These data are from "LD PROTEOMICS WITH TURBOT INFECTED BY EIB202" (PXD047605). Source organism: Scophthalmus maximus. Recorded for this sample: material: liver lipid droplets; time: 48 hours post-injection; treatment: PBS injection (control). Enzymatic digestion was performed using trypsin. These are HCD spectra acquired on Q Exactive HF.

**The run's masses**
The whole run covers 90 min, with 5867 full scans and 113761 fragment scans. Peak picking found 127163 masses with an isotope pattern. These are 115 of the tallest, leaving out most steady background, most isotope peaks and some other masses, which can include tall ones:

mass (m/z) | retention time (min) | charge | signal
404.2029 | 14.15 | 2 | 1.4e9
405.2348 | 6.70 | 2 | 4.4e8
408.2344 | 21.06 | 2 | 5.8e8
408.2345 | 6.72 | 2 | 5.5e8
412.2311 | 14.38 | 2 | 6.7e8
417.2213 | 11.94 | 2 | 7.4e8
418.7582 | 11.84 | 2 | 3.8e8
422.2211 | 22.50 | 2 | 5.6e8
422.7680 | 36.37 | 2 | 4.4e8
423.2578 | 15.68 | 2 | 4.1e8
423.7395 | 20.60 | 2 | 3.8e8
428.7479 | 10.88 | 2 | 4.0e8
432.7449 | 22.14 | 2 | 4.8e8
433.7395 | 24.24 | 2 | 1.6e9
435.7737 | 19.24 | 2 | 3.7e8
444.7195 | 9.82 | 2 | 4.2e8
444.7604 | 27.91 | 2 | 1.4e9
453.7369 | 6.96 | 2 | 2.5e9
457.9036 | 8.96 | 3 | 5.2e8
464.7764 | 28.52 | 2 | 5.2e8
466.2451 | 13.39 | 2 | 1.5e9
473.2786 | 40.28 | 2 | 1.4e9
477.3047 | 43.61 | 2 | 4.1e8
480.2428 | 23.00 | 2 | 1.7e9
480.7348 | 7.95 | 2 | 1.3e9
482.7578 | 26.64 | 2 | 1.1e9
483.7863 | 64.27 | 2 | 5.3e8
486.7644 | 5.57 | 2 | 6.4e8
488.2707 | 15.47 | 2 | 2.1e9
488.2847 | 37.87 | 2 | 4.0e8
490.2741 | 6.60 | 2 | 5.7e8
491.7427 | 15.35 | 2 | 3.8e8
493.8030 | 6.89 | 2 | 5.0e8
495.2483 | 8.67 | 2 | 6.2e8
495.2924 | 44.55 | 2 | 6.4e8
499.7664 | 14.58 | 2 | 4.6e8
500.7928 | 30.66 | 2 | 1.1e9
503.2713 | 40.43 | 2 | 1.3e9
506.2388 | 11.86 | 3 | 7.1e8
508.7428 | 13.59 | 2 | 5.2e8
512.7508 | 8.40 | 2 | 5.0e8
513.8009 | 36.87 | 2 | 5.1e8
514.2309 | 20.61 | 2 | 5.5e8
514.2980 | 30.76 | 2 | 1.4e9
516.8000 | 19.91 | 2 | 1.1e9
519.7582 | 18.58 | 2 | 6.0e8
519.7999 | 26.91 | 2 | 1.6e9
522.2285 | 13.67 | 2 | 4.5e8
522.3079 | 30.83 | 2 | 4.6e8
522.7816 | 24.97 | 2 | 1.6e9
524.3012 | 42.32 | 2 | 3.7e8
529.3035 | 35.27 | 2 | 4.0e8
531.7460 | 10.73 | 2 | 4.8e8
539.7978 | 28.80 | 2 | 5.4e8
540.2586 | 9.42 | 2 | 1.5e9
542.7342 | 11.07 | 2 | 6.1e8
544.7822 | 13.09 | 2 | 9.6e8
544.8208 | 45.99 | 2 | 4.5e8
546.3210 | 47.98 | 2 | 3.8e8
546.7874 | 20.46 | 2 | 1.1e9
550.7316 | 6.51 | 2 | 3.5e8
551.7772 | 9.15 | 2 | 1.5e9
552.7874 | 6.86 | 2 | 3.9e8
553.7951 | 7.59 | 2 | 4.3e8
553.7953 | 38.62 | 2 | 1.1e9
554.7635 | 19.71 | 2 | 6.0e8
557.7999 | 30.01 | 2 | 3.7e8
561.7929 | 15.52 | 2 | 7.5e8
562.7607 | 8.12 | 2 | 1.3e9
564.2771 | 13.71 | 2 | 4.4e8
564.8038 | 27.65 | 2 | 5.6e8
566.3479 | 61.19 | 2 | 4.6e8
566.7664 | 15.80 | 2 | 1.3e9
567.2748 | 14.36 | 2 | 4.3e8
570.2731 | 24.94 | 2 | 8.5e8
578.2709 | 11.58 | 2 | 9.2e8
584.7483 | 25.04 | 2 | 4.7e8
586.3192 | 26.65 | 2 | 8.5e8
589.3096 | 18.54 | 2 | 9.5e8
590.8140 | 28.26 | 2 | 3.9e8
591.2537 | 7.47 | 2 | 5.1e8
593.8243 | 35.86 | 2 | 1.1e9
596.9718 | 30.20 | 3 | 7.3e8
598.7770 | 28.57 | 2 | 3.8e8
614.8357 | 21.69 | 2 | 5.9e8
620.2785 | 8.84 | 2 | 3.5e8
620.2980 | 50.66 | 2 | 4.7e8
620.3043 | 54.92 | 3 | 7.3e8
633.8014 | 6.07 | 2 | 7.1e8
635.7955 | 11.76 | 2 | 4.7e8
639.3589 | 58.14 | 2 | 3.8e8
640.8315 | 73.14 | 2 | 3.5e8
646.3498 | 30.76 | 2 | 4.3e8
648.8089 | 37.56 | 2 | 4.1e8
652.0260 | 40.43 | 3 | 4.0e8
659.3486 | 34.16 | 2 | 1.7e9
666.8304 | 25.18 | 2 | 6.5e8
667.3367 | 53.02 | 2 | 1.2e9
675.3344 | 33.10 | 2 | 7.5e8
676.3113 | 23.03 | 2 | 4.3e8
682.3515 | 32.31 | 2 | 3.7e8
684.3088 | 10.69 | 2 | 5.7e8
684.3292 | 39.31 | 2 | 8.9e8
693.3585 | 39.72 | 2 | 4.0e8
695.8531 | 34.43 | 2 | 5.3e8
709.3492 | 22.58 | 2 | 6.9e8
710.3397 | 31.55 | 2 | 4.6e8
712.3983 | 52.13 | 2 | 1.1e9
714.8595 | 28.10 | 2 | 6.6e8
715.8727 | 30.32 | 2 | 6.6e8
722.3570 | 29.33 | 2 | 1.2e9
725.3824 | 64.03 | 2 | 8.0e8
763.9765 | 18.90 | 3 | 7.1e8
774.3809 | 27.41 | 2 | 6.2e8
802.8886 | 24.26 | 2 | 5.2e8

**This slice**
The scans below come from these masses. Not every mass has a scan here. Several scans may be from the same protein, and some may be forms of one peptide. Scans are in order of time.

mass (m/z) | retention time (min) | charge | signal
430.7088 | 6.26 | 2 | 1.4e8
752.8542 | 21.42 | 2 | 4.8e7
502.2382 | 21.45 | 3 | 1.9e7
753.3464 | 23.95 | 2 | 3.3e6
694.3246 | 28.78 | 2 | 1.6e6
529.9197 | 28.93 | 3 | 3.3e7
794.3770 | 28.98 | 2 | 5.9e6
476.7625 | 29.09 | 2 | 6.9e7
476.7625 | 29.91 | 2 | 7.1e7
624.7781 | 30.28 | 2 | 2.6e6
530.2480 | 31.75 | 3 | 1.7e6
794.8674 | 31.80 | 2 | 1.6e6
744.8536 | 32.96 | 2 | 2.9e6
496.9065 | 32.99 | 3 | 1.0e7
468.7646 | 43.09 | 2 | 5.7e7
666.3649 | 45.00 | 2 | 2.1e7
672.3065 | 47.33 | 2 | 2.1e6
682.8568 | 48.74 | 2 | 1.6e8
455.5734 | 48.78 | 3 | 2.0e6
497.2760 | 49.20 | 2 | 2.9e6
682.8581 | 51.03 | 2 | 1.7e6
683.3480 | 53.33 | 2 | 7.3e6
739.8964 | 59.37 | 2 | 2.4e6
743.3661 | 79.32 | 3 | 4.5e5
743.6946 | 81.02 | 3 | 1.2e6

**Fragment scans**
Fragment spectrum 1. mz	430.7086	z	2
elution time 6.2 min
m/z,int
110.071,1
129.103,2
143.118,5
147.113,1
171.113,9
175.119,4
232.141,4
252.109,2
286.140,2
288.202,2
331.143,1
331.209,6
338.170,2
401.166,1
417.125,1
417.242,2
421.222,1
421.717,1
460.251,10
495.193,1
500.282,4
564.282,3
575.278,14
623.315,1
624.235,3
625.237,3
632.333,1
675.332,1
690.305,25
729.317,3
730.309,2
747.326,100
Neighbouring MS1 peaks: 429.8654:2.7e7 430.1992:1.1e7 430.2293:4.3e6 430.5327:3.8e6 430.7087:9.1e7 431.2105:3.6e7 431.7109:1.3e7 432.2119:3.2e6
Possible identities: {"IGDDEVGR": "99%"}
From: peptidylprolyl isomerase (SMAX5B_005108, A0A2U9BVW0)
Peak labels: {"747.33": "y7", "690.31": "y6", "575.28": "y5", "460.25": "y4", "171.11": "b2", "331.21": "y3", "143.12": "a2", "232.14": "y2", "175.12": "y1", "729.32": "y7-H2O", "286.14": "b3", "401.17": "b4", "417.13": "internal GDDE"}

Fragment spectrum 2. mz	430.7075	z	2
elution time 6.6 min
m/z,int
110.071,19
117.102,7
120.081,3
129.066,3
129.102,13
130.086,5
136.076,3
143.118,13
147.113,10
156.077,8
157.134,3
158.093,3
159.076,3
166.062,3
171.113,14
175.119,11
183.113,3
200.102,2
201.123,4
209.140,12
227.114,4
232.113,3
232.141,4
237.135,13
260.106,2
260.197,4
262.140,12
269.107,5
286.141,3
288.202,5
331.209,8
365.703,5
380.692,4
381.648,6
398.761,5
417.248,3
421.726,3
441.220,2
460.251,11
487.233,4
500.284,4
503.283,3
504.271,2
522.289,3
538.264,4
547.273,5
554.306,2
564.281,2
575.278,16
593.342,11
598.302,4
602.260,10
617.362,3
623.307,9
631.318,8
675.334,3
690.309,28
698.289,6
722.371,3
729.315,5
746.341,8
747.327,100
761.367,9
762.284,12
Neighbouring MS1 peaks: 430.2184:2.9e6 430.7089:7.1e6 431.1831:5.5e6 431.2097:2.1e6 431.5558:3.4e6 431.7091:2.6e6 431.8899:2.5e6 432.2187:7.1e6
The same precursor as scan 1 and at about the same time. The peaks in common include that scan's b3, y1, y2, y3, y4, y5, y6 and y7.
Possible identities: {"IGDDEVGR": "99%"}
From: peptidylprolyl isomerase (SMAX5B_005108, A0A2U9BVW0)
Peak labels: {"747.33": "y7", "690.31": "y6", "575.28": "y5", "171.11": "b2", "143.12": "a2", "460.25": "y4", "175.12": "y1", "331.21": "y3", "729.32": "y7-H2O", "232.14": "y2", "158.09": "y1-NH3", "286.14": "b3"}

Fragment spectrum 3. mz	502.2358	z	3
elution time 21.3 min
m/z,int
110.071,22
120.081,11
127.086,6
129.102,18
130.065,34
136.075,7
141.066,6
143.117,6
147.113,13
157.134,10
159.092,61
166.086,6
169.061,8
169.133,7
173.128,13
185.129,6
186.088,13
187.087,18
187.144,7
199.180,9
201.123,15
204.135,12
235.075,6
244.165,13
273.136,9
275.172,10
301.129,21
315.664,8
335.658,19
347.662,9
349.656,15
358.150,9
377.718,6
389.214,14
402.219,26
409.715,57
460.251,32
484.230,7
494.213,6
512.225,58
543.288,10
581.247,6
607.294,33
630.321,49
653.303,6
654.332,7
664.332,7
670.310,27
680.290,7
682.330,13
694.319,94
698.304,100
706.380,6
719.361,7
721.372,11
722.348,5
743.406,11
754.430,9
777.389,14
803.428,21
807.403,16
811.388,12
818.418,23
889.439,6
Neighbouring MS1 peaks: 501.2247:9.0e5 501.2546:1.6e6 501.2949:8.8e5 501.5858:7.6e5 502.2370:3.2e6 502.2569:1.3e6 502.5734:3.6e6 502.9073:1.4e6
Possible identities: {"HYGPGWLSM[Oxidation]ANAGK": "90%"}
From: peptidylprolyl isomerase (SMAX5B_005108, A0A2U9BVW0)
Peak labels: {"698.30": "b6", "694.32": "y7", "159.09": "immonium W", "512.23": "b5", "630.32": "y7-CH4SO", "460.25": "y5", "670.31": "a6", "110.07": "immonium H", "301.13": "b2", "129.10": "y1-H2O", "807.40": "y8", "201.12": "internal LS", "349.66": "b6(2+)", "389.21": "y4", "186.09": "internal AN", "147.11": "y1", "173.13": "internal LS-CO", "811.39": "b7", "204.14": "y2", "743.41": "y8-CH4SO", "275.17": "y3", "543.29": "y6-CH4SO", "347.66": "y7(2+)", "273.14": "a2", "358.15": "b3", "315.66": "y7-CH4SO(2+)", "136.08": "immonium Y", "680.29": "b6-H2O", "484.23": "a5", "235.08": "internal SM[Oxidation]", "494.21": "b5-H2O"}

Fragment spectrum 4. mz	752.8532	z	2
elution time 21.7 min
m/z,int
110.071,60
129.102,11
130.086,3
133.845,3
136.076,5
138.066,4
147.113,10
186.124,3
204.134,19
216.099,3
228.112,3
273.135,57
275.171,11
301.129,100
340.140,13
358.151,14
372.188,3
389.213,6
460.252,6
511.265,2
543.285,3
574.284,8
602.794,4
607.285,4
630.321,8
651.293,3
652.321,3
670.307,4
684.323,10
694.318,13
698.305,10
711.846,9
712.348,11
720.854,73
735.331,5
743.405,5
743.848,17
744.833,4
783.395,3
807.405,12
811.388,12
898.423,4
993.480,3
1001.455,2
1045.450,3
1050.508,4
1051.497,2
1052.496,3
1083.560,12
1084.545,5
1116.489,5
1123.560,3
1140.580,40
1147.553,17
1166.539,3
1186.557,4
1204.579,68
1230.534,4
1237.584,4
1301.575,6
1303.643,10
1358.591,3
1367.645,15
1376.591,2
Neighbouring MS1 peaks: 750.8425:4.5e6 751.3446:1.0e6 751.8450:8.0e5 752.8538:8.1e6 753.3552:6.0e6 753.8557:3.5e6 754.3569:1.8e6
The same neutral mass as scan 3, in a different charge state and at about the same time. The peaks in common include that scan's b7, y1, y2, y3, y4, y5, y7 and y8.
Possible identities: {"HYGPGWLSM[Oxidation]ANAGK": "99%"}
From: peptidylprolyl isomerase (SMAX5B_005108, A0A2U9BVW0)
Peak labels: {"301.13": "b2", "720.85": "prec-CH4SO(2+)", "1204.58": "y12", "110.07": "immonium H", "273.14": "a2", "1140.58": "y12-CH4SO", "204.13": "y2", "1147.55": "y11", "743.85": "prec-H2O(2+)", "1367.65": "y13", "358.15": "b3", "340.14": "b3-H2O", "694.32": "y7", "811.39": "b7", "1083.56": "y11-CH4SO", "807.41": "y8", "275.17": "y3", "129.10": "y1-H2O", "1303.64": "y13-CH4SO", "147.11": "y1", "698.31": "b6", "684.32": "y13(2+)", "630.32": "y7-CH4SO", "574.28": "y11(2+)", "389.21": "y4", "1301.58": "b12", "460.25": "y5", "743.41": "y8-CH4SO", "1116.49": "b10", "136.08": "immonium Y", "1230.53": "b11", "898.42": "b8", "1050.51": "y10", "607.29": "y6", "670.31": "a6", "602.79": "y12(2+)", "1186.56": "y12-H2O", "130.09": "y1-NH3", "1045.45": "b9", "652.32": "y13-CH4SO(2+)", "783.40": "a7", "993.48": "y9", "1052.50": "b10-CH4SO", "543.29": "y6-CH4SO", "651.29": "b12(2+)", "1358.59": "b13", "186.12": "y2-H2O", "1166.54": "b11-CH4SO", "372.19": "y4-NH3"}

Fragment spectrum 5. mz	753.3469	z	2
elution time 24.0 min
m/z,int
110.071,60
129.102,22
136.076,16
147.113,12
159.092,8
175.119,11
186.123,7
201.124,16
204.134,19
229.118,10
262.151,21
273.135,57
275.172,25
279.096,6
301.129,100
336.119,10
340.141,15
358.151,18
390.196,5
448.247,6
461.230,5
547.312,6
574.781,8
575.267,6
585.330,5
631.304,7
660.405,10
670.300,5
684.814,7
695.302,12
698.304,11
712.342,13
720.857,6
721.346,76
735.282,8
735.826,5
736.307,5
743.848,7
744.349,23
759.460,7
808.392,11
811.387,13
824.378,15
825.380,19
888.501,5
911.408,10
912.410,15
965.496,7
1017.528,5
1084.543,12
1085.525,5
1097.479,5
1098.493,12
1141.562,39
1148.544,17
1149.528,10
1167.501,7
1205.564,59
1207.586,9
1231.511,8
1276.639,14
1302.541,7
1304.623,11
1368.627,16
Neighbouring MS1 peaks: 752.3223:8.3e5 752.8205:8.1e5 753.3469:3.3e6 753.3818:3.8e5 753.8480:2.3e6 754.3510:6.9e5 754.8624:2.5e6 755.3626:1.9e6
Relative to scan 4, this peptide measures about 0.99 Da heavier. The peaks in common include that scan's b2, b3, b6, b7, y1, y2 and y3. Shifted by that mass: scan 4's b11 to 1231.51, b12 to 1302.54, y4 to 390.20, y5 to 461.23, y7 to 695.30.
Possible identities: {"HYGPGWLSM[Oxidation]AN[Deamidated]AGK": "99%"}
From: peptidylprolyl isomerase (SMAX5B_005108, A0A2U9BVW0)
Peak labels: {"301.13": "b2", "721.35": "prec-CH4SO(2+)", "110.07": "immonium H", "1205.56": "y12", "273.14": "a2", "1141.56": "y12-CH4SO", "275.17": "y3", "744.35": "prec-H2O(2+)", "129.10": "y1-H2O", "204.13": "y2", "358.15": "b3", "1148.54": "y11", "201.12": "internal LS", "1368.63": "y13", "136.08": "immonium Y", "340.14": "b3-H2O", "811.39": "b7", "695.30": "y7", "1098.49": "b10-H2O", "147.11": "y1", "1084.54": "y11-CH4SO", "808.39": "y8", "1304.62": "y13-CH4SO", "698.30": "b6", "1231.51": "b11", "574.78": "y11(2+)", "159.09": "immonium W", "631.30": "y7-CH4SO", "684.81": "y13(2+)", "1302.54": "b12", "186.12": "y2-H2O", "390.20": "y4", "461.23": "y5"}

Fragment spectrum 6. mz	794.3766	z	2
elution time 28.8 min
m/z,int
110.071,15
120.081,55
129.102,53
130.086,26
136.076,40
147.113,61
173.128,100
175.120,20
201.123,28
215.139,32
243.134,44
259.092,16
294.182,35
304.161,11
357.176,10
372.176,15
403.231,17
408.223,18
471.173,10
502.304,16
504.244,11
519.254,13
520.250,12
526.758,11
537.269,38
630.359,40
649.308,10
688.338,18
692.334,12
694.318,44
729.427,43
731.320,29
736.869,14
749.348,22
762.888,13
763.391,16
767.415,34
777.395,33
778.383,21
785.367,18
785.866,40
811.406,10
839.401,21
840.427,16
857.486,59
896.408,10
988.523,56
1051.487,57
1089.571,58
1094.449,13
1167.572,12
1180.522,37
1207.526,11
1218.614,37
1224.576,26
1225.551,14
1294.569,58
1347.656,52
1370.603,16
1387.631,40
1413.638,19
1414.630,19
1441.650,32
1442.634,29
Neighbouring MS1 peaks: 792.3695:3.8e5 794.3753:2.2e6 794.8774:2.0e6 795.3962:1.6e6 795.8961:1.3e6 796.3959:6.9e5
Possible identities: {"SIYGDRFPDENFK": "99%"}
From: peptidylprolyl isomerase (SMAX5B_005108, A0A2U9BVW0)
Peak labels: {"173.13": "a2", "147.11": "y1", "1294.57": "b11", "1051.49": "b9", "120.08": "immonium F", "129.10": "y1-H2O", "694.32": "y11(2+)", "785.87": "prec-NH3(2+)", "1387.63": "y11", "136.08": "immonium Y", "537.27": "y4", "1180.52": "b10", "294.18": "y2", "1441.65": "b12", "201.12": "b2", "130.09": "y1-NH3", "1224.58": "y10", "749.35": "y6", "839.40": "b7", "1414.63": "a12 M+1", "1413.64": "a12", "408.22": "y3", "785.37": "prec-H2O(2+)", "1370.60": "y11-NH3", "519.25": "y4-H2O", "692.33": "b6", "520.25": "y4-NH3", "526.76": "y8(2+)", "1207.53": "y10-NH3", "896.41": "y7", "811.41": "a7"}

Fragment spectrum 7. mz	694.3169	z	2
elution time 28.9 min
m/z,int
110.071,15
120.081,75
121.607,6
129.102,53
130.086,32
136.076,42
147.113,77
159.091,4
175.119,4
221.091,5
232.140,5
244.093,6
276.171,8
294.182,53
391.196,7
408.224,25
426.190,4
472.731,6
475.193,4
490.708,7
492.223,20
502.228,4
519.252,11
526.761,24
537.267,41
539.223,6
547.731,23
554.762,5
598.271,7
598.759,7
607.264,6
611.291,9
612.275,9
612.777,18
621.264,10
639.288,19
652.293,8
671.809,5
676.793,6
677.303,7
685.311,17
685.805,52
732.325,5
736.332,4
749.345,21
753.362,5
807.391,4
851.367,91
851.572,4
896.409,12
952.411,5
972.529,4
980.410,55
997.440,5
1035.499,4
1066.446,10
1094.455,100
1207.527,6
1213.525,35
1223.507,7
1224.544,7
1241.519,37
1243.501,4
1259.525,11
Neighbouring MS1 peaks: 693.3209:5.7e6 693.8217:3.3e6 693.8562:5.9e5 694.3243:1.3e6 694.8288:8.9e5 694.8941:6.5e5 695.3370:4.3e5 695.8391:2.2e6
Compared with scan 6, the neutral mass is about 200.12 Da lighter. Recurring here: scan 6's y1, y2, y3, y4, y6, y7 and y8(2+). Shifted by that mass: that scan's b6 to 492.22 (b4 here), b7 to 639.29 (b5 here), b9 to 851.37 (b7 here), b10 to 980.41 (b8 here), b11 to 1094.46 (b9 here).
Possible identities: {"YGDRFPDENFK": "99%"}
From: peptidylprolyl isomerase (SMAX5B_005108, A0A2U9BVW0)
Peak labels: {"1094.46": "b9", "851.37": "b7", "147.11": "y1", "120.08": "immonium F", "980.41": "b8", "294.18": "y2", "129.10": "y1-H2O", "685.81": "prec-NH3(2+)", "136.08": "immonium Y", "537.27": "y4", "1241.52": "b10", "1213.53": "a10", "130.09": "y1-NH3", "408.22": "y3", "526.76": "y8(2+)", "547.73": "b9(2+)", "749.35": "y6", "492.22": "b4", "639.29": "b5", "685.31": "prec-H2O(2+)", "896.41": "y7", "519.25": "y4-H2O", "621.26": "b10(2+)", "611.29": "a5", "652.29": "y5", "276.17": "y2-H2O", "391.20": "y3-NH3", "490.71": "b8(2+)", "1223.51": "b10-H2O", "244.09": "internal EN", "1207.53": "y10-NH3", "221.09": "b2", "732.33": "y6-NH3", "952.41": "a8", "426.19": "b7(2+)", "475.19": "b4-NH3"}

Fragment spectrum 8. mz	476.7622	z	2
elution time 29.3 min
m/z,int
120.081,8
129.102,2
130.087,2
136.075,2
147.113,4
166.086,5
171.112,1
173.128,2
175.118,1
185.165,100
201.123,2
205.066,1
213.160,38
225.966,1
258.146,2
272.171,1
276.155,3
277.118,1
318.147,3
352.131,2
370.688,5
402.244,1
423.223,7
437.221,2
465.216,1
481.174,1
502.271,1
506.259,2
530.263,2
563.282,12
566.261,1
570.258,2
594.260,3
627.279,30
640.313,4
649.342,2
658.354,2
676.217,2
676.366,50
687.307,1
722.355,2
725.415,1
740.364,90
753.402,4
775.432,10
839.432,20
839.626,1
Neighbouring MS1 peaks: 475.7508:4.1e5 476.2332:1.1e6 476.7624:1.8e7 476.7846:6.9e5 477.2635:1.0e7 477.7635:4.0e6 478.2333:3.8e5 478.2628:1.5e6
Possible identities: {"IVIGM[Oxidation]FEK": "99%"}
From: peptidylprolyl isomerase (SMAX5B_005108, A0A2U9BVW0)
Peak labels: {"185.17": "a2", "740.36": "y6", "676.37": "y6-CH4SO", "213.16": "b2", "627.28": "y5", "839.43": "y7", "563.28": "y5-CH4SO", "775.43": "y7-CH4SO", "120.08": "immonium F", "423.22": "y3", "370.69": "y6(2+)", "147.11": "y1", "276.16": "y2", "318.15": "internal IGM[Oxidation]", "129.10": "y1-H2O", "352.13": "internal GM[Oxidation]F", "570.26": "y4", "722.36": "y6-H2O", "506.26": "y4-CH4SO", "130.09": "y1-NH3", "258.15": "y2-H2O", "481.17": "internal GM[Oxidation]FE", "205.07": "internal GM[Oxidation]", "465.22": "internal IGM[Oxidation]F", "171.11": "internal IG", "277.12": "y4-NH3(2+)"}

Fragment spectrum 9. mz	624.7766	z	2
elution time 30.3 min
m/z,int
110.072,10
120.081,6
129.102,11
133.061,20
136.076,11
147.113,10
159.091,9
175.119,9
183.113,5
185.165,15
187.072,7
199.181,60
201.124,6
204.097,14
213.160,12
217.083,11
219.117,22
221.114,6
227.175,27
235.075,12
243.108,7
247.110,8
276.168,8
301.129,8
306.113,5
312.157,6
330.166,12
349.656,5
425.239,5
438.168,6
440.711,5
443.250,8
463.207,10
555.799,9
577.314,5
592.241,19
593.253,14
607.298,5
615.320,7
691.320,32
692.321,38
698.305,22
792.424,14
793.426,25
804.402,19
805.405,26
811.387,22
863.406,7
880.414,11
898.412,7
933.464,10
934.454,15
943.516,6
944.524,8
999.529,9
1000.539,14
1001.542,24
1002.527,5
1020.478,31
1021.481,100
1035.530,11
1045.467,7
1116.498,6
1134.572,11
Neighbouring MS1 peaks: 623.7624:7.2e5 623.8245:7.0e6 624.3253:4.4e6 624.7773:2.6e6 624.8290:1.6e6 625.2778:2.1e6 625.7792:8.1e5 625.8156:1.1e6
Relative to scan 3, the neutral mass is about 256.15 Da lighter. Recurring here: that scan's b2, b6, b6(2+) and b7. Shifted by that mass: that scan's y7 to 438.17 (y4 here).
Possible identities: {"HYGPGWLSM[Oxidation]AN": "99%"}
From: peptidylprolyl isomerase (SMAX5B_005108, A0A2U9BVW0)
Peak labels: {"698.31": "b6", "811.39": "b7", "133.06": "y1", "204.10": "y2", "136.08": "immonium Y", "880.41": "b8-H2O", "110.07": "immonium H", "159.09": "immonium W", "301.13": "b2", "1045.47": "b9", "898.41": "b8", "187.07": "y2-NH3", "438.17": "y4", "1116.50": "b10", "440.71": "b8-H2O(2+)", "349.66": "b6(2+)"}

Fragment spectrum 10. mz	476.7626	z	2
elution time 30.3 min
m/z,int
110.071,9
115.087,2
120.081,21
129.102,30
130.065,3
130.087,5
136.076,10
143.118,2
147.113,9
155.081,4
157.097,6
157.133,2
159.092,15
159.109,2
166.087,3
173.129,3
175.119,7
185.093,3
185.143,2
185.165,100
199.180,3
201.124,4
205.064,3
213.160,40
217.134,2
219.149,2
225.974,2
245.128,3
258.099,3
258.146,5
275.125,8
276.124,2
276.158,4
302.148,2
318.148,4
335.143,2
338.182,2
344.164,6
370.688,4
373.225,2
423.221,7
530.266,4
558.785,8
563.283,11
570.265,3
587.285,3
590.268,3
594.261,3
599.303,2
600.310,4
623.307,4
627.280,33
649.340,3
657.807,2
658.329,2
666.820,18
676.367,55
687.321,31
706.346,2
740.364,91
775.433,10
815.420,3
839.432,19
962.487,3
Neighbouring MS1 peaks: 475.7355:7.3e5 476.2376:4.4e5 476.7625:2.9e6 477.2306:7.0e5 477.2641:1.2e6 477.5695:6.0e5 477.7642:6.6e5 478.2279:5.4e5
The same precursor as scan 8. The peaks in common include scan 8's y1, y2, y3, y4, y5, y6, y6(2+) and y7.
Possible identities: {"IVIGM[Oxidation]FEK": "99%"}
From: peptidylprolyl isomerase (SMAX5B_005108, A0A2U9BVW0)
Peak labels: {"185.17": "a2", "740.36": "y6", "676.37": "y6-CH4SO", "213.16": "b2", "627.28": "y5", "129.10": "y1-H2O", "120.08": "immonium F", "839.43": "y7", "563.28": "y5-CH4SO", "775.43": "y7-CH4SO", "147.11": "y1", "423.22": "y3", "258.15": "y2-H2O", "130.09": "y1-NH3", "276.16": "y2", "370.69": "y6(2+)", "318.15": "internal IGM[Oxidation]", "570.27": "y4", "205.06": "internal GM[Oxidation]"}

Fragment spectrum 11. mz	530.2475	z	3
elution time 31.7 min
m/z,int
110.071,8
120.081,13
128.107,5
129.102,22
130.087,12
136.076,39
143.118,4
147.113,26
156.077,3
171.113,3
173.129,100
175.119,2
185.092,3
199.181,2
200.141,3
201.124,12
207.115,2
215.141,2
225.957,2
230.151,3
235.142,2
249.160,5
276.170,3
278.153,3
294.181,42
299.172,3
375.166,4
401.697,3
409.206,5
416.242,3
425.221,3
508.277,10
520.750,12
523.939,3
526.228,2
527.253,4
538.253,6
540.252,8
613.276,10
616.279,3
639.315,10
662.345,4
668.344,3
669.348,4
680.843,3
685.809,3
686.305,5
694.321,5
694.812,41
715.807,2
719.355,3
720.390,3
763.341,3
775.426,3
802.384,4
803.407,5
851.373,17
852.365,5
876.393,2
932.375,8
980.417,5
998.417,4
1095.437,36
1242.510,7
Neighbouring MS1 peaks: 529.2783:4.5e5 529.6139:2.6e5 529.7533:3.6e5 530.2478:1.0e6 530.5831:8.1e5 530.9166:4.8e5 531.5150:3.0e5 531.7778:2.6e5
Against scan 6, the neutral mass is about 0.98 Da heavier. The peaks in common include that scan's b2, y1 and y2. Shifted by that mass, divided by the ion's charge: scan 6's y3 to 409.21, y4 to 538.25, y8(2+) to 527.25, y11(2+) to 694.81.
Possible identities: {"SIYGDRFPDEN[Deamidated]FK": "99%"}
From: peptidylprolyl isomerase (SMAX5B_005108, A0A2U9BVW0)
Peak labels: {"173.13": "a2", "294.18": "y2", "694.81": "y11(2+)", "136.08": "immonium Y", "147.11": "y1", "129.10": "y1-H2O", "120.08": "immonium F", "201.12": "b2", "130.09": "y1-NH3", "613.28": "y10(2+)", "538.25": "y4", "409.21": "y3", "686.31": "y11-NH3(2+)", "527.25": "y8(2+)", "685.81": "y11-H2O(2+)", "276.17": "y2-H2O"}

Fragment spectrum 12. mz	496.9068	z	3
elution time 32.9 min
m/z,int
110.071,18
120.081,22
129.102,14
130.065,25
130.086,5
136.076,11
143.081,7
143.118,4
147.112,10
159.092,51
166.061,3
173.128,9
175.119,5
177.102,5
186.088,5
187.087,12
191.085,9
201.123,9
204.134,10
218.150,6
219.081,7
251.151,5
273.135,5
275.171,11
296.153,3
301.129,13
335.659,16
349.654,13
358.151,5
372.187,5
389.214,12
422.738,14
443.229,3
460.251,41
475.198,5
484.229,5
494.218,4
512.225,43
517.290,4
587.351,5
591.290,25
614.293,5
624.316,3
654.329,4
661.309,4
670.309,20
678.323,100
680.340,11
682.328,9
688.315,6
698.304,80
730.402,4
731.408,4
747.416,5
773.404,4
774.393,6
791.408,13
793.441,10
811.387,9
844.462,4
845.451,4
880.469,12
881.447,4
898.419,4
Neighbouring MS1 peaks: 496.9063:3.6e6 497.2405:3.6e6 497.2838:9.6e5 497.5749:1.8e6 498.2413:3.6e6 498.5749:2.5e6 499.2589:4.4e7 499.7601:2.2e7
Compared with scan 3, this peptide measures about 15.99 Da lighter. Recurring here: that scan's b6, b6(2+), b7, y1, y2, y3, y4 and y5. Shifted by that mass: scan 3's y7 to 678.32, y8 to 791.41.
Possible identities: {"HYGPGWLSMANAGK": "99%"}
From: peptidylprolyl isomerase (SMAX5B_005108, A0A2U9BVW0)
Peak labels: {"678.32": "y7", "698.30": "b6", "159.09": "immonium W", "512.23": "b5", "460.25": "y5", "591.29": "y6", "670.31": "a6", "110.07": "immonium H", "129.10": "y1-H2O", "791.41": "y8", "301.13": "b2", "349.65": "b6(2+)", "389.21": "y4", "275.17": "y3", "136.08": "immonium Y", "204.13": "y2", "147.11": "y1", "811.39": "b7", "173.13": "internal LS-CO", "201.12": "internal LS", "191.09": "internal SM-CO", "219.08": "internal SM", "358.15": "b3", "372.19": "y4-NH3", "130.09": "y1-NH3", "273.14": "a2", "484.23": "a5", "186.09": "internal AN", "494.22": "b5-H2O", "898.42": "b8", "443.23": "y5-NH3"}

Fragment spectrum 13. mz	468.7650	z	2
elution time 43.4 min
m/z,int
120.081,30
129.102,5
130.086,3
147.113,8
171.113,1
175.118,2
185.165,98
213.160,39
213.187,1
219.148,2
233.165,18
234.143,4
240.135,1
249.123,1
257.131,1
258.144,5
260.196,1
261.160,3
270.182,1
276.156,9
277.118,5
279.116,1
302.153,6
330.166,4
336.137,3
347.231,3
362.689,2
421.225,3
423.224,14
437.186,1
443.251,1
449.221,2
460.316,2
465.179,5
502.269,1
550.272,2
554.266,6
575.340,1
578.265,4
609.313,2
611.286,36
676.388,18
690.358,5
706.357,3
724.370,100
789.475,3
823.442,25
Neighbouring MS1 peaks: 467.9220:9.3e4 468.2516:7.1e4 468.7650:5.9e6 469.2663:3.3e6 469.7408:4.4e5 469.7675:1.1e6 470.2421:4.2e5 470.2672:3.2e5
Against scan 8, this peptide measures about 15.99 Da lighter. Recurring here: scan 8's b2, y1, y2 and y3. Shifted by that mass, divided by the ion's charge: scan 8's y4 to 554.27, y5 to 611.29, y6 to 724.37, y6(2+) to 362.69, y7 to 823.44.
Possible identities: {"IVIGMFEK": "99%"}
From: peptidylprolyl isomerase (SMAX5B_005108, A0A2U9BVW0)
Peak labels: {"724.37": "y6", "185.17": "a2", "213.16": "b2", "611.29": "y5", "120.08": "immonium F", "823.44": "y7", "423.22": "y3", "276.16": "y2", "147.11": "y1", "302.15": "internal IGM", "554.27": "y4", "129.10": "y1-H2O", "258.14": "y2-H2O", "465.18": "internal GMFE", "277.12": "internal FE", "336.14": "internal GMF", "706.36": "y6-H2O", "130.09": "y1-NH3", "449.22": "internal IGMF", "362.69": "y6(2+)", "279.12": "internal MF", "249.12": "internal FE-CO", "171.11": "internal IG", "270.18": "internal VIG"}

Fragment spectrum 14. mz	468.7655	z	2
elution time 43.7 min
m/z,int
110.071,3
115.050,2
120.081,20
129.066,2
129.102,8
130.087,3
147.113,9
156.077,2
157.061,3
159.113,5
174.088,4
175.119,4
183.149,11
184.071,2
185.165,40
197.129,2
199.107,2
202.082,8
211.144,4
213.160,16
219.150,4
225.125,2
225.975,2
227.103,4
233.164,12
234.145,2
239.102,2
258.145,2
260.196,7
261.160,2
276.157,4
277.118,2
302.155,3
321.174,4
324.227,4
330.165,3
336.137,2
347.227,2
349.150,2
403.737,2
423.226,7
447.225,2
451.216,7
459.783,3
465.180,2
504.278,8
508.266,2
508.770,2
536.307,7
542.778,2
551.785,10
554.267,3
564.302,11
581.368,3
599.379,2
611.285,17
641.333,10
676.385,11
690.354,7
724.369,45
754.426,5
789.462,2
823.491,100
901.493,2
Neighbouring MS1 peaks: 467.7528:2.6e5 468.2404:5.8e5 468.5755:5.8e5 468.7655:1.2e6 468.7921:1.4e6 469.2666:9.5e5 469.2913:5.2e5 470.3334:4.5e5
The same precursor as scan 13 and at about the same time. The peaks in common include that scan's b2, y1, y2, y3, y4, y5 and y6.
Possible identities: {"IVIGMFEK": "99%"}
From: peptidylprolyl isomerase (SMAX5B_005108, A0A2U9BVW0)
Peak labels: {"724.37": "y6", "185.17": "a2", "120.08": "immonium F", "611.29": "y5", "213.16": "b2", "147.11": "y1", "129.10": "y1-H2O", "423.23": "y3", "276.16": "y2", "130.09": "y1-NH3", "302.16": "internal IGM", "554.27": "y4", "336.14": "internal GMF", "465.18": "internal GMFE", "258.15": "y2-H2O"}
Looks chimeric with: NSVSNFLHSLER/3 at m/z 468.24, with y1 175.12, b2 202.08, y4 504.28, y5 641.33, y6 754.43, y7 901.49

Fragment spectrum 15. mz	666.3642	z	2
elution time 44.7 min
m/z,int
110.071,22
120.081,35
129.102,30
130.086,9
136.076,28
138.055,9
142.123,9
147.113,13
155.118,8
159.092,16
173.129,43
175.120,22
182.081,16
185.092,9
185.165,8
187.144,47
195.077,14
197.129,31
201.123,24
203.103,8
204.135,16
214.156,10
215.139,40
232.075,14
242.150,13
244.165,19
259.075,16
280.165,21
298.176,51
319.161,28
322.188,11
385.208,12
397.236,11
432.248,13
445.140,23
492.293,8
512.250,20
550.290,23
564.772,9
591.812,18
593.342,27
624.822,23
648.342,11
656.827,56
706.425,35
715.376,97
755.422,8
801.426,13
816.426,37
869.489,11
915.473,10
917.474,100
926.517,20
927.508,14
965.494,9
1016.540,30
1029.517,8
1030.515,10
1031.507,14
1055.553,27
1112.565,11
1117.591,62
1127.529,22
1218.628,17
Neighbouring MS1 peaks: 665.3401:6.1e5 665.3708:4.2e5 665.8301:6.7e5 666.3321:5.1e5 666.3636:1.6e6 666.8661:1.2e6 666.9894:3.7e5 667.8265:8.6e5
Possible identities: {"ITTVTTPWLDGK": "99%"}
From: peptidylprolyl isomerase (SMAX5B_005108, A0A2U9BVW0)
Peak labels: {"917.47": "y8", "715.38": "y6", "1117.59": "y10", "298.18": "b3-H2O", "187.14": "a2", "173.13": "internal TV-CO", "215.14": "b2", "816.43": "y7", "197.13": "b2-H2O", "1016.54": "y9", "129.10": "y1-H2O", "319.16": "y3", "201.12": "internal TV", "550.29": "y10-H2O(2+)", "512.25": "internal PWLD", "1218.63": "y11", "159.09": "immonium W", "204.14": "y2", "432.25": "y4", "147.11": "y1", "185.09": "internal TT-H2O", "130.09": "y1-NH3", "203.10": "internal TT"}

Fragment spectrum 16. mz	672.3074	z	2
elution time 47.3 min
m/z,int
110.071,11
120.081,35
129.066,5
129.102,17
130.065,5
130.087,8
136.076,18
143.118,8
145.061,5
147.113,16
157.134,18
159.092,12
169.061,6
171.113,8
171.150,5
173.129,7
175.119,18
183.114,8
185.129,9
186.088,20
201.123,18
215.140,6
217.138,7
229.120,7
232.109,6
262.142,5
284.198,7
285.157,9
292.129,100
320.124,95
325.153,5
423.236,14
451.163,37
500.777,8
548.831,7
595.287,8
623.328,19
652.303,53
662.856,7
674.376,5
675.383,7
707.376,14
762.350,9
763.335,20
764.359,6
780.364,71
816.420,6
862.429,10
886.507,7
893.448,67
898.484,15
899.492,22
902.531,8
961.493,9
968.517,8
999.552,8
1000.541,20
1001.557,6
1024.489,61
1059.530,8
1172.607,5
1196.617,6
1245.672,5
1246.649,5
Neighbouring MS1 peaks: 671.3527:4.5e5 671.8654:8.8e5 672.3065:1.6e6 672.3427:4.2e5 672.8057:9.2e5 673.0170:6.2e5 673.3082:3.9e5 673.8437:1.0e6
Possible identities: {"[Carbamidomethyl]-DFMIQGGDFTR": "70%"}
From: peptidylprolyl isomerase (SMAX5B_005108, A0A2U9BVW0), if the peptide is right
Peak labels: {"292.13": "a2", "320.12": "b2", "780.36": "y7", "893.45": "y8", "1024.49": "y9", "652.30": "y6", "451.16": "b3", "120.08": "immonium F", "763.34": "y7-NH3", "186.09": "internal QG", "175.12": "y1", "423.24": "y3", "762.35": "y7-H2O", "595.29": "y5", "145.06": "a1"}

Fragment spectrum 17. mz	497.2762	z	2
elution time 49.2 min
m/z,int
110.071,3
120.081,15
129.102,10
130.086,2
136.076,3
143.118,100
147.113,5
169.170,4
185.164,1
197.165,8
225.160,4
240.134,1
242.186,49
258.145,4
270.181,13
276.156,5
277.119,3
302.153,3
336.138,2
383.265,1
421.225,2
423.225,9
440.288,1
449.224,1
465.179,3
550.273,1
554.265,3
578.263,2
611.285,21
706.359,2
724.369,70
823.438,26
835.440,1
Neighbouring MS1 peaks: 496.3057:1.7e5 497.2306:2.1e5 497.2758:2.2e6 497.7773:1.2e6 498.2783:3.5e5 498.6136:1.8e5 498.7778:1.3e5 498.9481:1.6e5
Relative to scan 14, the neutral mass is about 57.02 Da heavier. Recurring here: that scan's y1, y2, y3, y4, y5 and y6. Moved by the same mass: scan 14's b2 to 270.18.
Possible identities: {"[Carbamidomethyl]-IVIGMFEK": "85%"}
From: peptidylprolyl isomerase (SMAX5B_005108, A0A2U9BVW0)
Peak labels: {"143.12": "a1", "724.37": "y6", "242.19": "a2", "823.44": "y7", "611.29": "y5", "120.08": "immonium F", "270.18": "b2", "129.10": "y1-H2O", "423.23": "y3", "276.16": "y2", "147.11": "y1", "258.15": "y2-H2O", "554.27": "y4", "465.18": "internal GMFE", "302.15": "internal IGM", "277.12": "internal FE", "336.14": "internal GMF", "130.09": "y1-NH3", "706.36": "y6-H2O", "449.22": "internal IGMF", "440.29": "b4", "383.27": "b3"}

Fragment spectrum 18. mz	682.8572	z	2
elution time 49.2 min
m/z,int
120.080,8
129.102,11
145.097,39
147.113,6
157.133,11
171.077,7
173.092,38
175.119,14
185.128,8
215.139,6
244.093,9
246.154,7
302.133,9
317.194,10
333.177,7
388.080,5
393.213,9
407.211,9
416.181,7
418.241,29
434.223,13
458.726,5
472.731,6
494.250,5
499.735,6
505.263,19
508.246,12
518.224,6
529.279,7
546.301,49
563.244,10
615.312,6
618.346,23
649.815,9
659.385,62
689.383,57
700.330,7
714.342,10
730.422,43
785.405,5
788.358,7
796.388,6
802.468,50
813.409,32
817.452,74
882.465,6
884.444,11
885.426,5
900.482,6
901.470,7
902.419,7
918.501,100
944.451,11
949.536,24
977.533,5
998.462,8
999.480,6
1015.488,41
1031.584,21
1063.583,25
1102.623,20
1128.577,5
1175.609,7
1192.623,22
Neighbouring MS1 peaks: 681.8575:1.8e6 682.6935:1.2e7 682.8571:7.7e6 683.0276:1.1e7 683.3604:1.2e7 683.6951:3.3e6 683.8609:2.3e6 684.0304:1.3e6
Possible identities: {"TAENFIALATGEK": "99%"}
From: peptidylprolyl isomerase (SMAX5B_005108, A0A2U9BVW0)
Peak labels: {"689.38": "y7", "802.47": "y8", "145.10": "a2", "173.09": "b2", "1063.58": "y10", "949.54": "y9", "618.35": "y6", "1192.62": "y11", "505.26": "y5", "434.22": "y4", "129.10": "y1-H2O", "563.24": "b5", "302.13": "b3", "120.08": "immonium F", "333.18": "y3", "416.18": "b4", "1175.61": "y11-NH3", "147.11": "y1"}

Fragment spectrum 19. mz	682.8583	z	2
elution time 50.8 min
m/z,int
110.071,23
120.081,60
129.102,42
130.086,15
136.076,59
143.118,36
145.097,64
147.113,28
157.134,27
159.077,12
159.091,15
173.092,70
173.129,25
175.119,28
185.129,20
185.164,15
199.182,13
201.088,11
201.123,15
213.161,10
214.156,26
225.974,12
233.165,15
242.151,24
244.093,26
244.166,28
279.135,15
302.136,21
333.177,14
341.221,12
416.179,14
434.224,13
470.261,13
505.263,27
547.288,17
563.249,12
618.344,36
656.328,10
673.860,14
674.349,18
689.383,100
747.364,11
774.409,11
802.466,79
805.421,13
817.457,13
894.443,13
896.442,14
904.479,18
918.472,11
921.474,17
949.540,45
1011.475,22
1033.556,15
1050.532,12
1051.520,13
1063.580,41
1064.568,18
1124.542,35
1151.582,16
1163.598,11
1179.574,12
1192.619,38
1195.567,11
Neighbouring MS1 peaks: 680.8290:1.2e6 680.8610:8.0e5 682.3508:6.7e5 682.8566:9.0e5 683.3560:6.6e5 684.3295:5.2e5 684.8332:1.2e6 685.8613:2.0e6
The same precursor as scan 18, but 2 min later. Recurring here: scan 18's y4, y5, y6, y7, y8, y9, y10 and y11.
Possible identities: {"TAENFIALATGEK": "99%"}
From: peptidylprolyl isomerase (SMAX5B_005108, A0A2U9BVW0)
Peak labels: {"689.38": "y7", "802.47": "y8", "173.09": "b2", "145.10": "a2", "120.08": "immonium F", "949.54": "y9", "129.10": "y1-H2O", "1063.58": "y10", "1192.62": "y11", "618.34": "y6", "147.11": "y1", "505.26": "y5", "157.13": "internal IA-CO", "244.09": "internal EN", "302.14": "b3", "185.13": "internal IA", "674.35": "prec-NH3(2+)", "130.09": "y1-NH3", "416.18": "b4", "673.86": "prec-H2O(2+)", "333.18": "y3", "434.22": "y4", "563.25": "b5", "159.08": "internal TG", "747.36": "b7", "201.09": "internal AE"}

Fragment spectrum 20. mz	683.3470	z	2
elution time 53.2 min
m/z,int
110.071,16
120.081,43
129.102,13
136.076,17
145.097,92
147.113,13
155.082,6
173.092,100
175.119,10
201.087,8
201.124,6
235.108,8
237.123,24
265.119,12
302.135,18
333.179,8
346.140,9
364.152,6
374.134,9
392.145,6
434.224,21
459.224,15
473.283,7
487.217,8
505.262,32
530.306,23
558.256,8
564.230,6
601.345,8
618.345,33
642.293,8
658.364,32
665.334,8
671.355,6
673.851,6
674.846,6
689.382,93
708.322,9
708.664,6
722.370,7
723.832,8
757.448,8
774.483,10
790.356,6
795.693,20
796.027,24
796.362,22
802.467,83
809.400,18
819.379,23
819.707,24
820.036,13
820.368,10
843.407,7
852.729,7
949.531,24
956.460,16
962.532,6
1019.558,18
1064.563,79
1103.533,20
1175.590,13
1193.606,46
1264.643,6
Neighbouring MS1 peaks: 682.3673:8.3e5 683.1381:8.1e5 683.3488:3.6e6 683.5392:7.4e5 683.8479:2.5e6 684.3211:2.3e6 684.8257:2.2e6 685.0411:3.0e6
Compared with scan 19, this peptide measures about 0.98 Da heavier. Shared peaks include that scan's y1, y3, y4, y5, y6, y7, y8 and y9. Moved by the same mass: scan 19's b5 to 564.23, y10 to 1064.56, y11 to 1193.61.
Possible identities: {"TAEN[Deamidated]FIALATGEK": "99%"}
From: peptidylprolyl isomerase (SMAX5B_005108, A0A2U9BVW0)
Peak labels: {"173.09": "b2", "689.38": "y7", "145.10": "a2", "802.47": "y8", "1064.56": "y10", "1193.61": "y11", "120.08": "immonium F", "618.35": "y6", "505.26": "y5", "949.53": "y9", "434.22": "y4", "302.14": "b3", "129.10": "y1-H2O", "147.11": "y1", "1175.59": "y11-H2O", "374.13": "internal EN[Deamidated]F-H2O", "201.09": "internal AE", "333.18": "y3", "155.08": "b2-H2O", "564.23": "b5", "1264.64": "y12", "392.15": "internal EN[Deamidated]F"}

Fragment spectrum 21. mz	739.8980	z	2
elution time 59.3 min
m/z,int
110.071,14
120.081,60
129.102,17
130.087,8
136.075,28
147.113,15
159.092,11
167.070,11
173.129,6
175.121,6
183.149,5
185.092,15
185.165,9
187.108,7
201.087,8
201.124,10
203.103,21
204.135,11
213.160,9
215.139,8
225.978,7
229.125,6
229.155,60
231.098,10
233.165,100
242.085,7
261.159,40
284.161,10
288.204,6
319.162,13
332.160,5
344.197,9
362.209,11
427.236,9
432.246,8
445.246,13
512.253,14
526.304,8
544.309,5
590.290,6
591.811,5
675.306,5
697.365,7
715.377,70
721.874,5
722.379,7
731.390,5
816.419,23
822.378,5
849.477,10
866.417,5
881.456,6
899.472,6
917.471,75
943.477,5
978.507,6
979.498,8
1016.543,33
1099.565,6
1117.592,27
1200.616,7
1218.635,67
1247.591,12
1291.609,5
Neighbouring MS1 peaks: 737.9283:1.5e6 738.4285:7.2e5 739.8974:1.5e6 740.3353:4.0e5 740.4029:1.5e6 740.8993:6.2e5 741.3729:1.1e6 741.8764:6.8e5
Relative to scan 15, this peptide measures about 147.07 Da heavier. Recurring here: that scan's y3, y4, y6, y7, y8, y9, y10 and y11. Shifted by that mass: scan 15's b2 to 362.21 (b3 here).
Possible identities: {"FITTVTTPWLDGK": "99%"}
From: peptidylprolyl isomerase (SMAX5B_005108, A0A2U9BVW0)
Peak labels: {"233.17": "a2", "917.47": "y8", "715.38": "y6", "1218.64": "y11", "120.08": "immonium F", "261.16": "b2", "1016.54": "y9", "1117.59": "y10", "816.42": "y7", "203.10": "internal TT", "129.10": "y1-H2O", "185.09": "internal TT-H2O", "147.11": "y1", "512.25": "internal PWLD", "445.25": "b4-H2O", "319.16": "y3", "159.09": "immonium W", "204.14": "y2", "362.21": "b3", "201.12": "internal TV", "344.20": "b3-H2O", "432.25": "y4", "215.14": "internal IT", "130.09": "y1-NH3", "1200.62": "y11-H2O", "697.37": "y6-H2O", "187.11": "y2-NH3", "1099.57": "y10-H2O", "173.13": "internal TV-CO", "899.47": "y8-H2O", "544.31": "b5-H2O", "731.39": "prec-NH3(2+)"}

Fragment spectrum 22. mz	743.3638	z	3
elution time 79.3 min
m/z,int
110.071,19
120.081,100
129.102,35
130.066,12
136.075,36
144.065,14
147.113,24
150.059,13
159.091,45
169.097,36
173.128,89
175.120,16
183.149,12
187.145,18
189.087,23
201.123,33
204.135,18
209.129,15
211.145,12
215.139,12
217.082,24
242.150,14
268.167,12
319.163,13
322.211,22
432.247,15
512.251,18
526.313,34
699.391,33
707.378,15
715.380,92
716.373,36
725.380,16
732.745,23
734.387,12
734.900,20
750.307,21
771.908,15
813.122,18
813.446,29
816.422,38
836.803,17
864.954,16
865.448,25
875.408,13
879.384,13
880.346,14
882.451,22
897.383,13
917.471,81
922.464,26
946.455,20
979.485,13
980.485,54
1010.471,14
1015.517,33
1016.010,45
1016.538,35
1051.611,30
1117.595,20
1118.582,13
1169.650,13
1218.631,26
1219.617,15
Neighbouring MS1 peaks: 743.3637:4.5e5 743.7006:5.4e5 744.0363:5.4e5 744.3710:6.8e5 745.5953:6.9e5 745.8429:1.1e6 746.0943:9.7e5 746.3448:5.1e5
Relative to scan 21, the neutral mass is about 749.29 Da heavier. The peaks in common include that scan's y3, y4, y6, y7, y8, y9, y10 and y11.
Possible identities: {"DTNGSQFFITTVTTPWLDGK": "99%"}
From: peptidylprolyl isomerase (SMAX5B_005108, A0A2U9BVW0)
Peak labels: {"120.08": "immonium F", "715.38": "y6", "917.47": "y8", "159.09": "immonium W", "816.42": "y7", "1016.54": "y9", "129.10": "y1-H2O", "813.45": "y14(2+)", "1218.63": "y11", "217.08": "b2", "147.11": "y1", "189.09": "a2", "750.31": "b7", "1117.60": "y10", "512.25": "internal PWLD", "204.14": "y2", "432.25": "y4", "1010.47": "b9", "880.35": "b8-NH3", "319.16": "y3", "897.38": "b8"}

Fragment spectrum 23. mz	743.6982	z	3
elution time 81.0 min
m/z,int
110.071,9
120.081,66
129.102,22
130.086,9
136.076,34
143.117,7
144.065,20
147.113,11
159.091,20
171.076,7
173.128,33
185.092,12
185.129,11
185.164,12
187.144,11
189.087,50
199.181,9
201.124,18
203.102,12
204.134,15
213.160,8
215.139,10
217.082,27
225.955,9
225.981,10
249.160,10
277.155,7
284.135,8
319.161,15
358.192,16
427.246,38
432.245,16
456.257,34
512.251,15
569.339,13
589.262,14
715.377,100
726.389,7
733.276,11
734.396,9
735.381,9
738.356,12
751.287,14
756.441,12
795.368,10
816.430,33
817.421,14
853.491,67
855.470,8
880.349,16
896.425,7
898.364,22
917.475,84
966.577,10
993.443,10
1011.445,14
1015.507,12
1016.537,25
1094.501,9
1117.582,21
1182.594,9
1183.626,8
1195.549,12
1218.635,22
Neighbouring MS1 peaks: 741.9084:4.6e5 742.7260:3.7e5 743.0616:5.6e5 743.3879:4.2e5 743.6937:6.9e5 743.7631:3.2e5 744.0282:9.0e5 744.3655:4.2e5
Against scan 22, this peptide measures about 1.00 Da heavier. Shared peaks include that scan's y3, y4, y6, y7, y8, y9, y10 and y11.
Possible identities: {"DTN[Deamidated]GSQFFITTVTTPWLDGK": "90%"}
From: peptidylprolyl isomerase (SMAX5B_005108, A0A2U9BVW0)
Peak labels: {"715.38": "y6", "917.48": "y8", "120.08": "immonium F", "189.09": "a2", "816.43": "y7", "173.13": "internal TV-CO", "217.08": "b2", "1016.54": "y9", "898.36": "b8", "129.10": "y1-H2O", "1218.64": "y11", "1117.58": "y10", "159.09": "immonium W", "201.12": "internal TV", "358.19": "y6(2+)", "432.25": "y4", "880.35": "b8-H2O", "512.25": "internal PWLD", "319.16": "y3", "204.13": "y2", "751.29": "b7", "1011.45": "b9", "185.09": "internal TT-H2O", "203.10": "internal TT", "187.14": "internal IT-CO", "733.28": "b7-H2O", "147.11": "y1", "215.14": "internal IT", "130.09": "y1-NH3"}

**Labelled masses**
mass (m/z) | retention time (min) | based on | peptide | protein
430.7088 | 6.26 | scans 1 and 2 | IGDDEVGR | peptidylprolyl isomerase (A0A2U9BVW0)
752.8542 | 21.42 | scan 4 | HYGPGWLSM[Oxidation]ANAGK | peptidylprolyl isomerase (A0A2U9BVW0)
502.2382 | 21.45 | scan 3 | HYGPGWLSM[Oxidation]ANAGK | peptidylprolyl isomerase (A0A2U9BVW0)
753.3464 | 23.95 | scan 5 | HYGPGWLSM[Oxidation]AN[Deamidated]AGK | peptidylprolyl isomerase (A0A2U9BVW0)
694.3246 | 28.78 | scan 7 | YGDRFPDENFK | peptidylprolyl isomerase (A0A2U9BVW0)
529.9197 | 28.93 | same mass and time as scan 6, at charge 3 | SIYGDRFPDENFK | peptidylprolyl isomerase (A0A2U9BVW0)
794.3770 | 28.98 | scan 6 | SIYGDRFPDENFK | peptidylprolyl isomerase (A0A2U9BVW0)
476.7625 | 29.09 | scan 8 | IVIGM[Oxidation]FEK | peptidylprolyl isomerase (A0A2U9BVW0)
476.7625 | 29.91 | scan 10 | IVIGM[Oxidation]FEK | peptidylprolyl isomerase (A0A2U9BVW0)
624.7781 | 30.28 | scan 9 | HYGPGWLSM[Oxidation]AN | peptidylprolyl isomerase (A0A2U9BVW0)
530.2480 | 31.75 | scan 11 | SIYGDRFPDEN[Deamidated]FK | peptidylprolyl isomerase (A0A2U9BVW0)
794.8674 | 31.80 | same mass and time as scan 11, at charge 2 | SIYGDRFPDEN[Deamidated]FK | peptidylprolyl isomerase (A0A2U9BVW0)
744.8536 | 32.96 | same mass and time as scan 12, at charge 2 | HYGPGWLSMANAGK | peptidylprolyl isomerase (A0A2U9BVW0)
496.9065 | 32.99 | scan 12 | HYGPGWLSMANAGK | peptidylprolyl isomerase (A0A2U9BVW0)
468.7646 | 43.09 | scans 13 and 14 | IVIGMFEK | peptidylprolyl isomerase (A0A2U9BVW0)
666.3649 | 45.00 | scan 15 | ITTVTTPWLDGK | peptidylprolyl isomerase (A0A2U9BVW0)
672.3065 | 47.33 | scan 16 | [Carbamidomethyl]-DFMIQGGDFTR (uncertain) | peptidylprolyl isomerase (A0A2U9BVW0), if the peptide is right
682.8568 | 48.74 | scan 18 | TAENFIALATGEK | peptidylprolyl isomerase (A0A2U9BVW0)
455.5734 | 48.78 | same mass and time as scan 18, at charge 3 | TAENFIALATGEK | peptidylprolyl isomerase (A0A2U9BVW0)
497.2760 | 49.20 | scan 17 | [Carbamidomethyl]-IVIGMFEK | peptidylprolyl isomerase (A0A2U9BVW0)
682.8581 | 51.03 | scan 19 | TAENFIALATGEK | peptidylprolyl isomerase (A0A2U9BVW0)
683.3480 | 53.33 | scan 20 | TAEN[Deamidated]FIALATGEK | peptidylprolyl isomerase (A0A2U9BVW0)
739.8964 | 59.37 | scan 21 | FITTVTTPWLDGK | peptidylprolyl isomerase (A0A2U9BVW0)
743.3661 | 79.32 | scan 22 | DTNGSQFFITTVTTPWLDGK | peptidylprolyl isomerase (A0A2U9BVW0)
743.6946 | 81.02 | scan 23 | DTN[Deamidated]GSQFFITTVTTPWLDGK | peptidylprolyl isomerase (A0A2U9BVW0)

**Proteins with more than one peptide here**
- Scans 1, 2, 3, 4, 5, 6, 7, 8, 9, 10, 11, 12, 13, 14, 15, 17, 18, 19, 20, 21, 22 and 23: 10 peptides of peptidylprolyl isomerase (SMAX5B_005108, A0A2U9BVW0). These scans cover residues 353-368, 373-385, 418-430 and 433-466 of its 517 residues. Scan 16 may belong here too.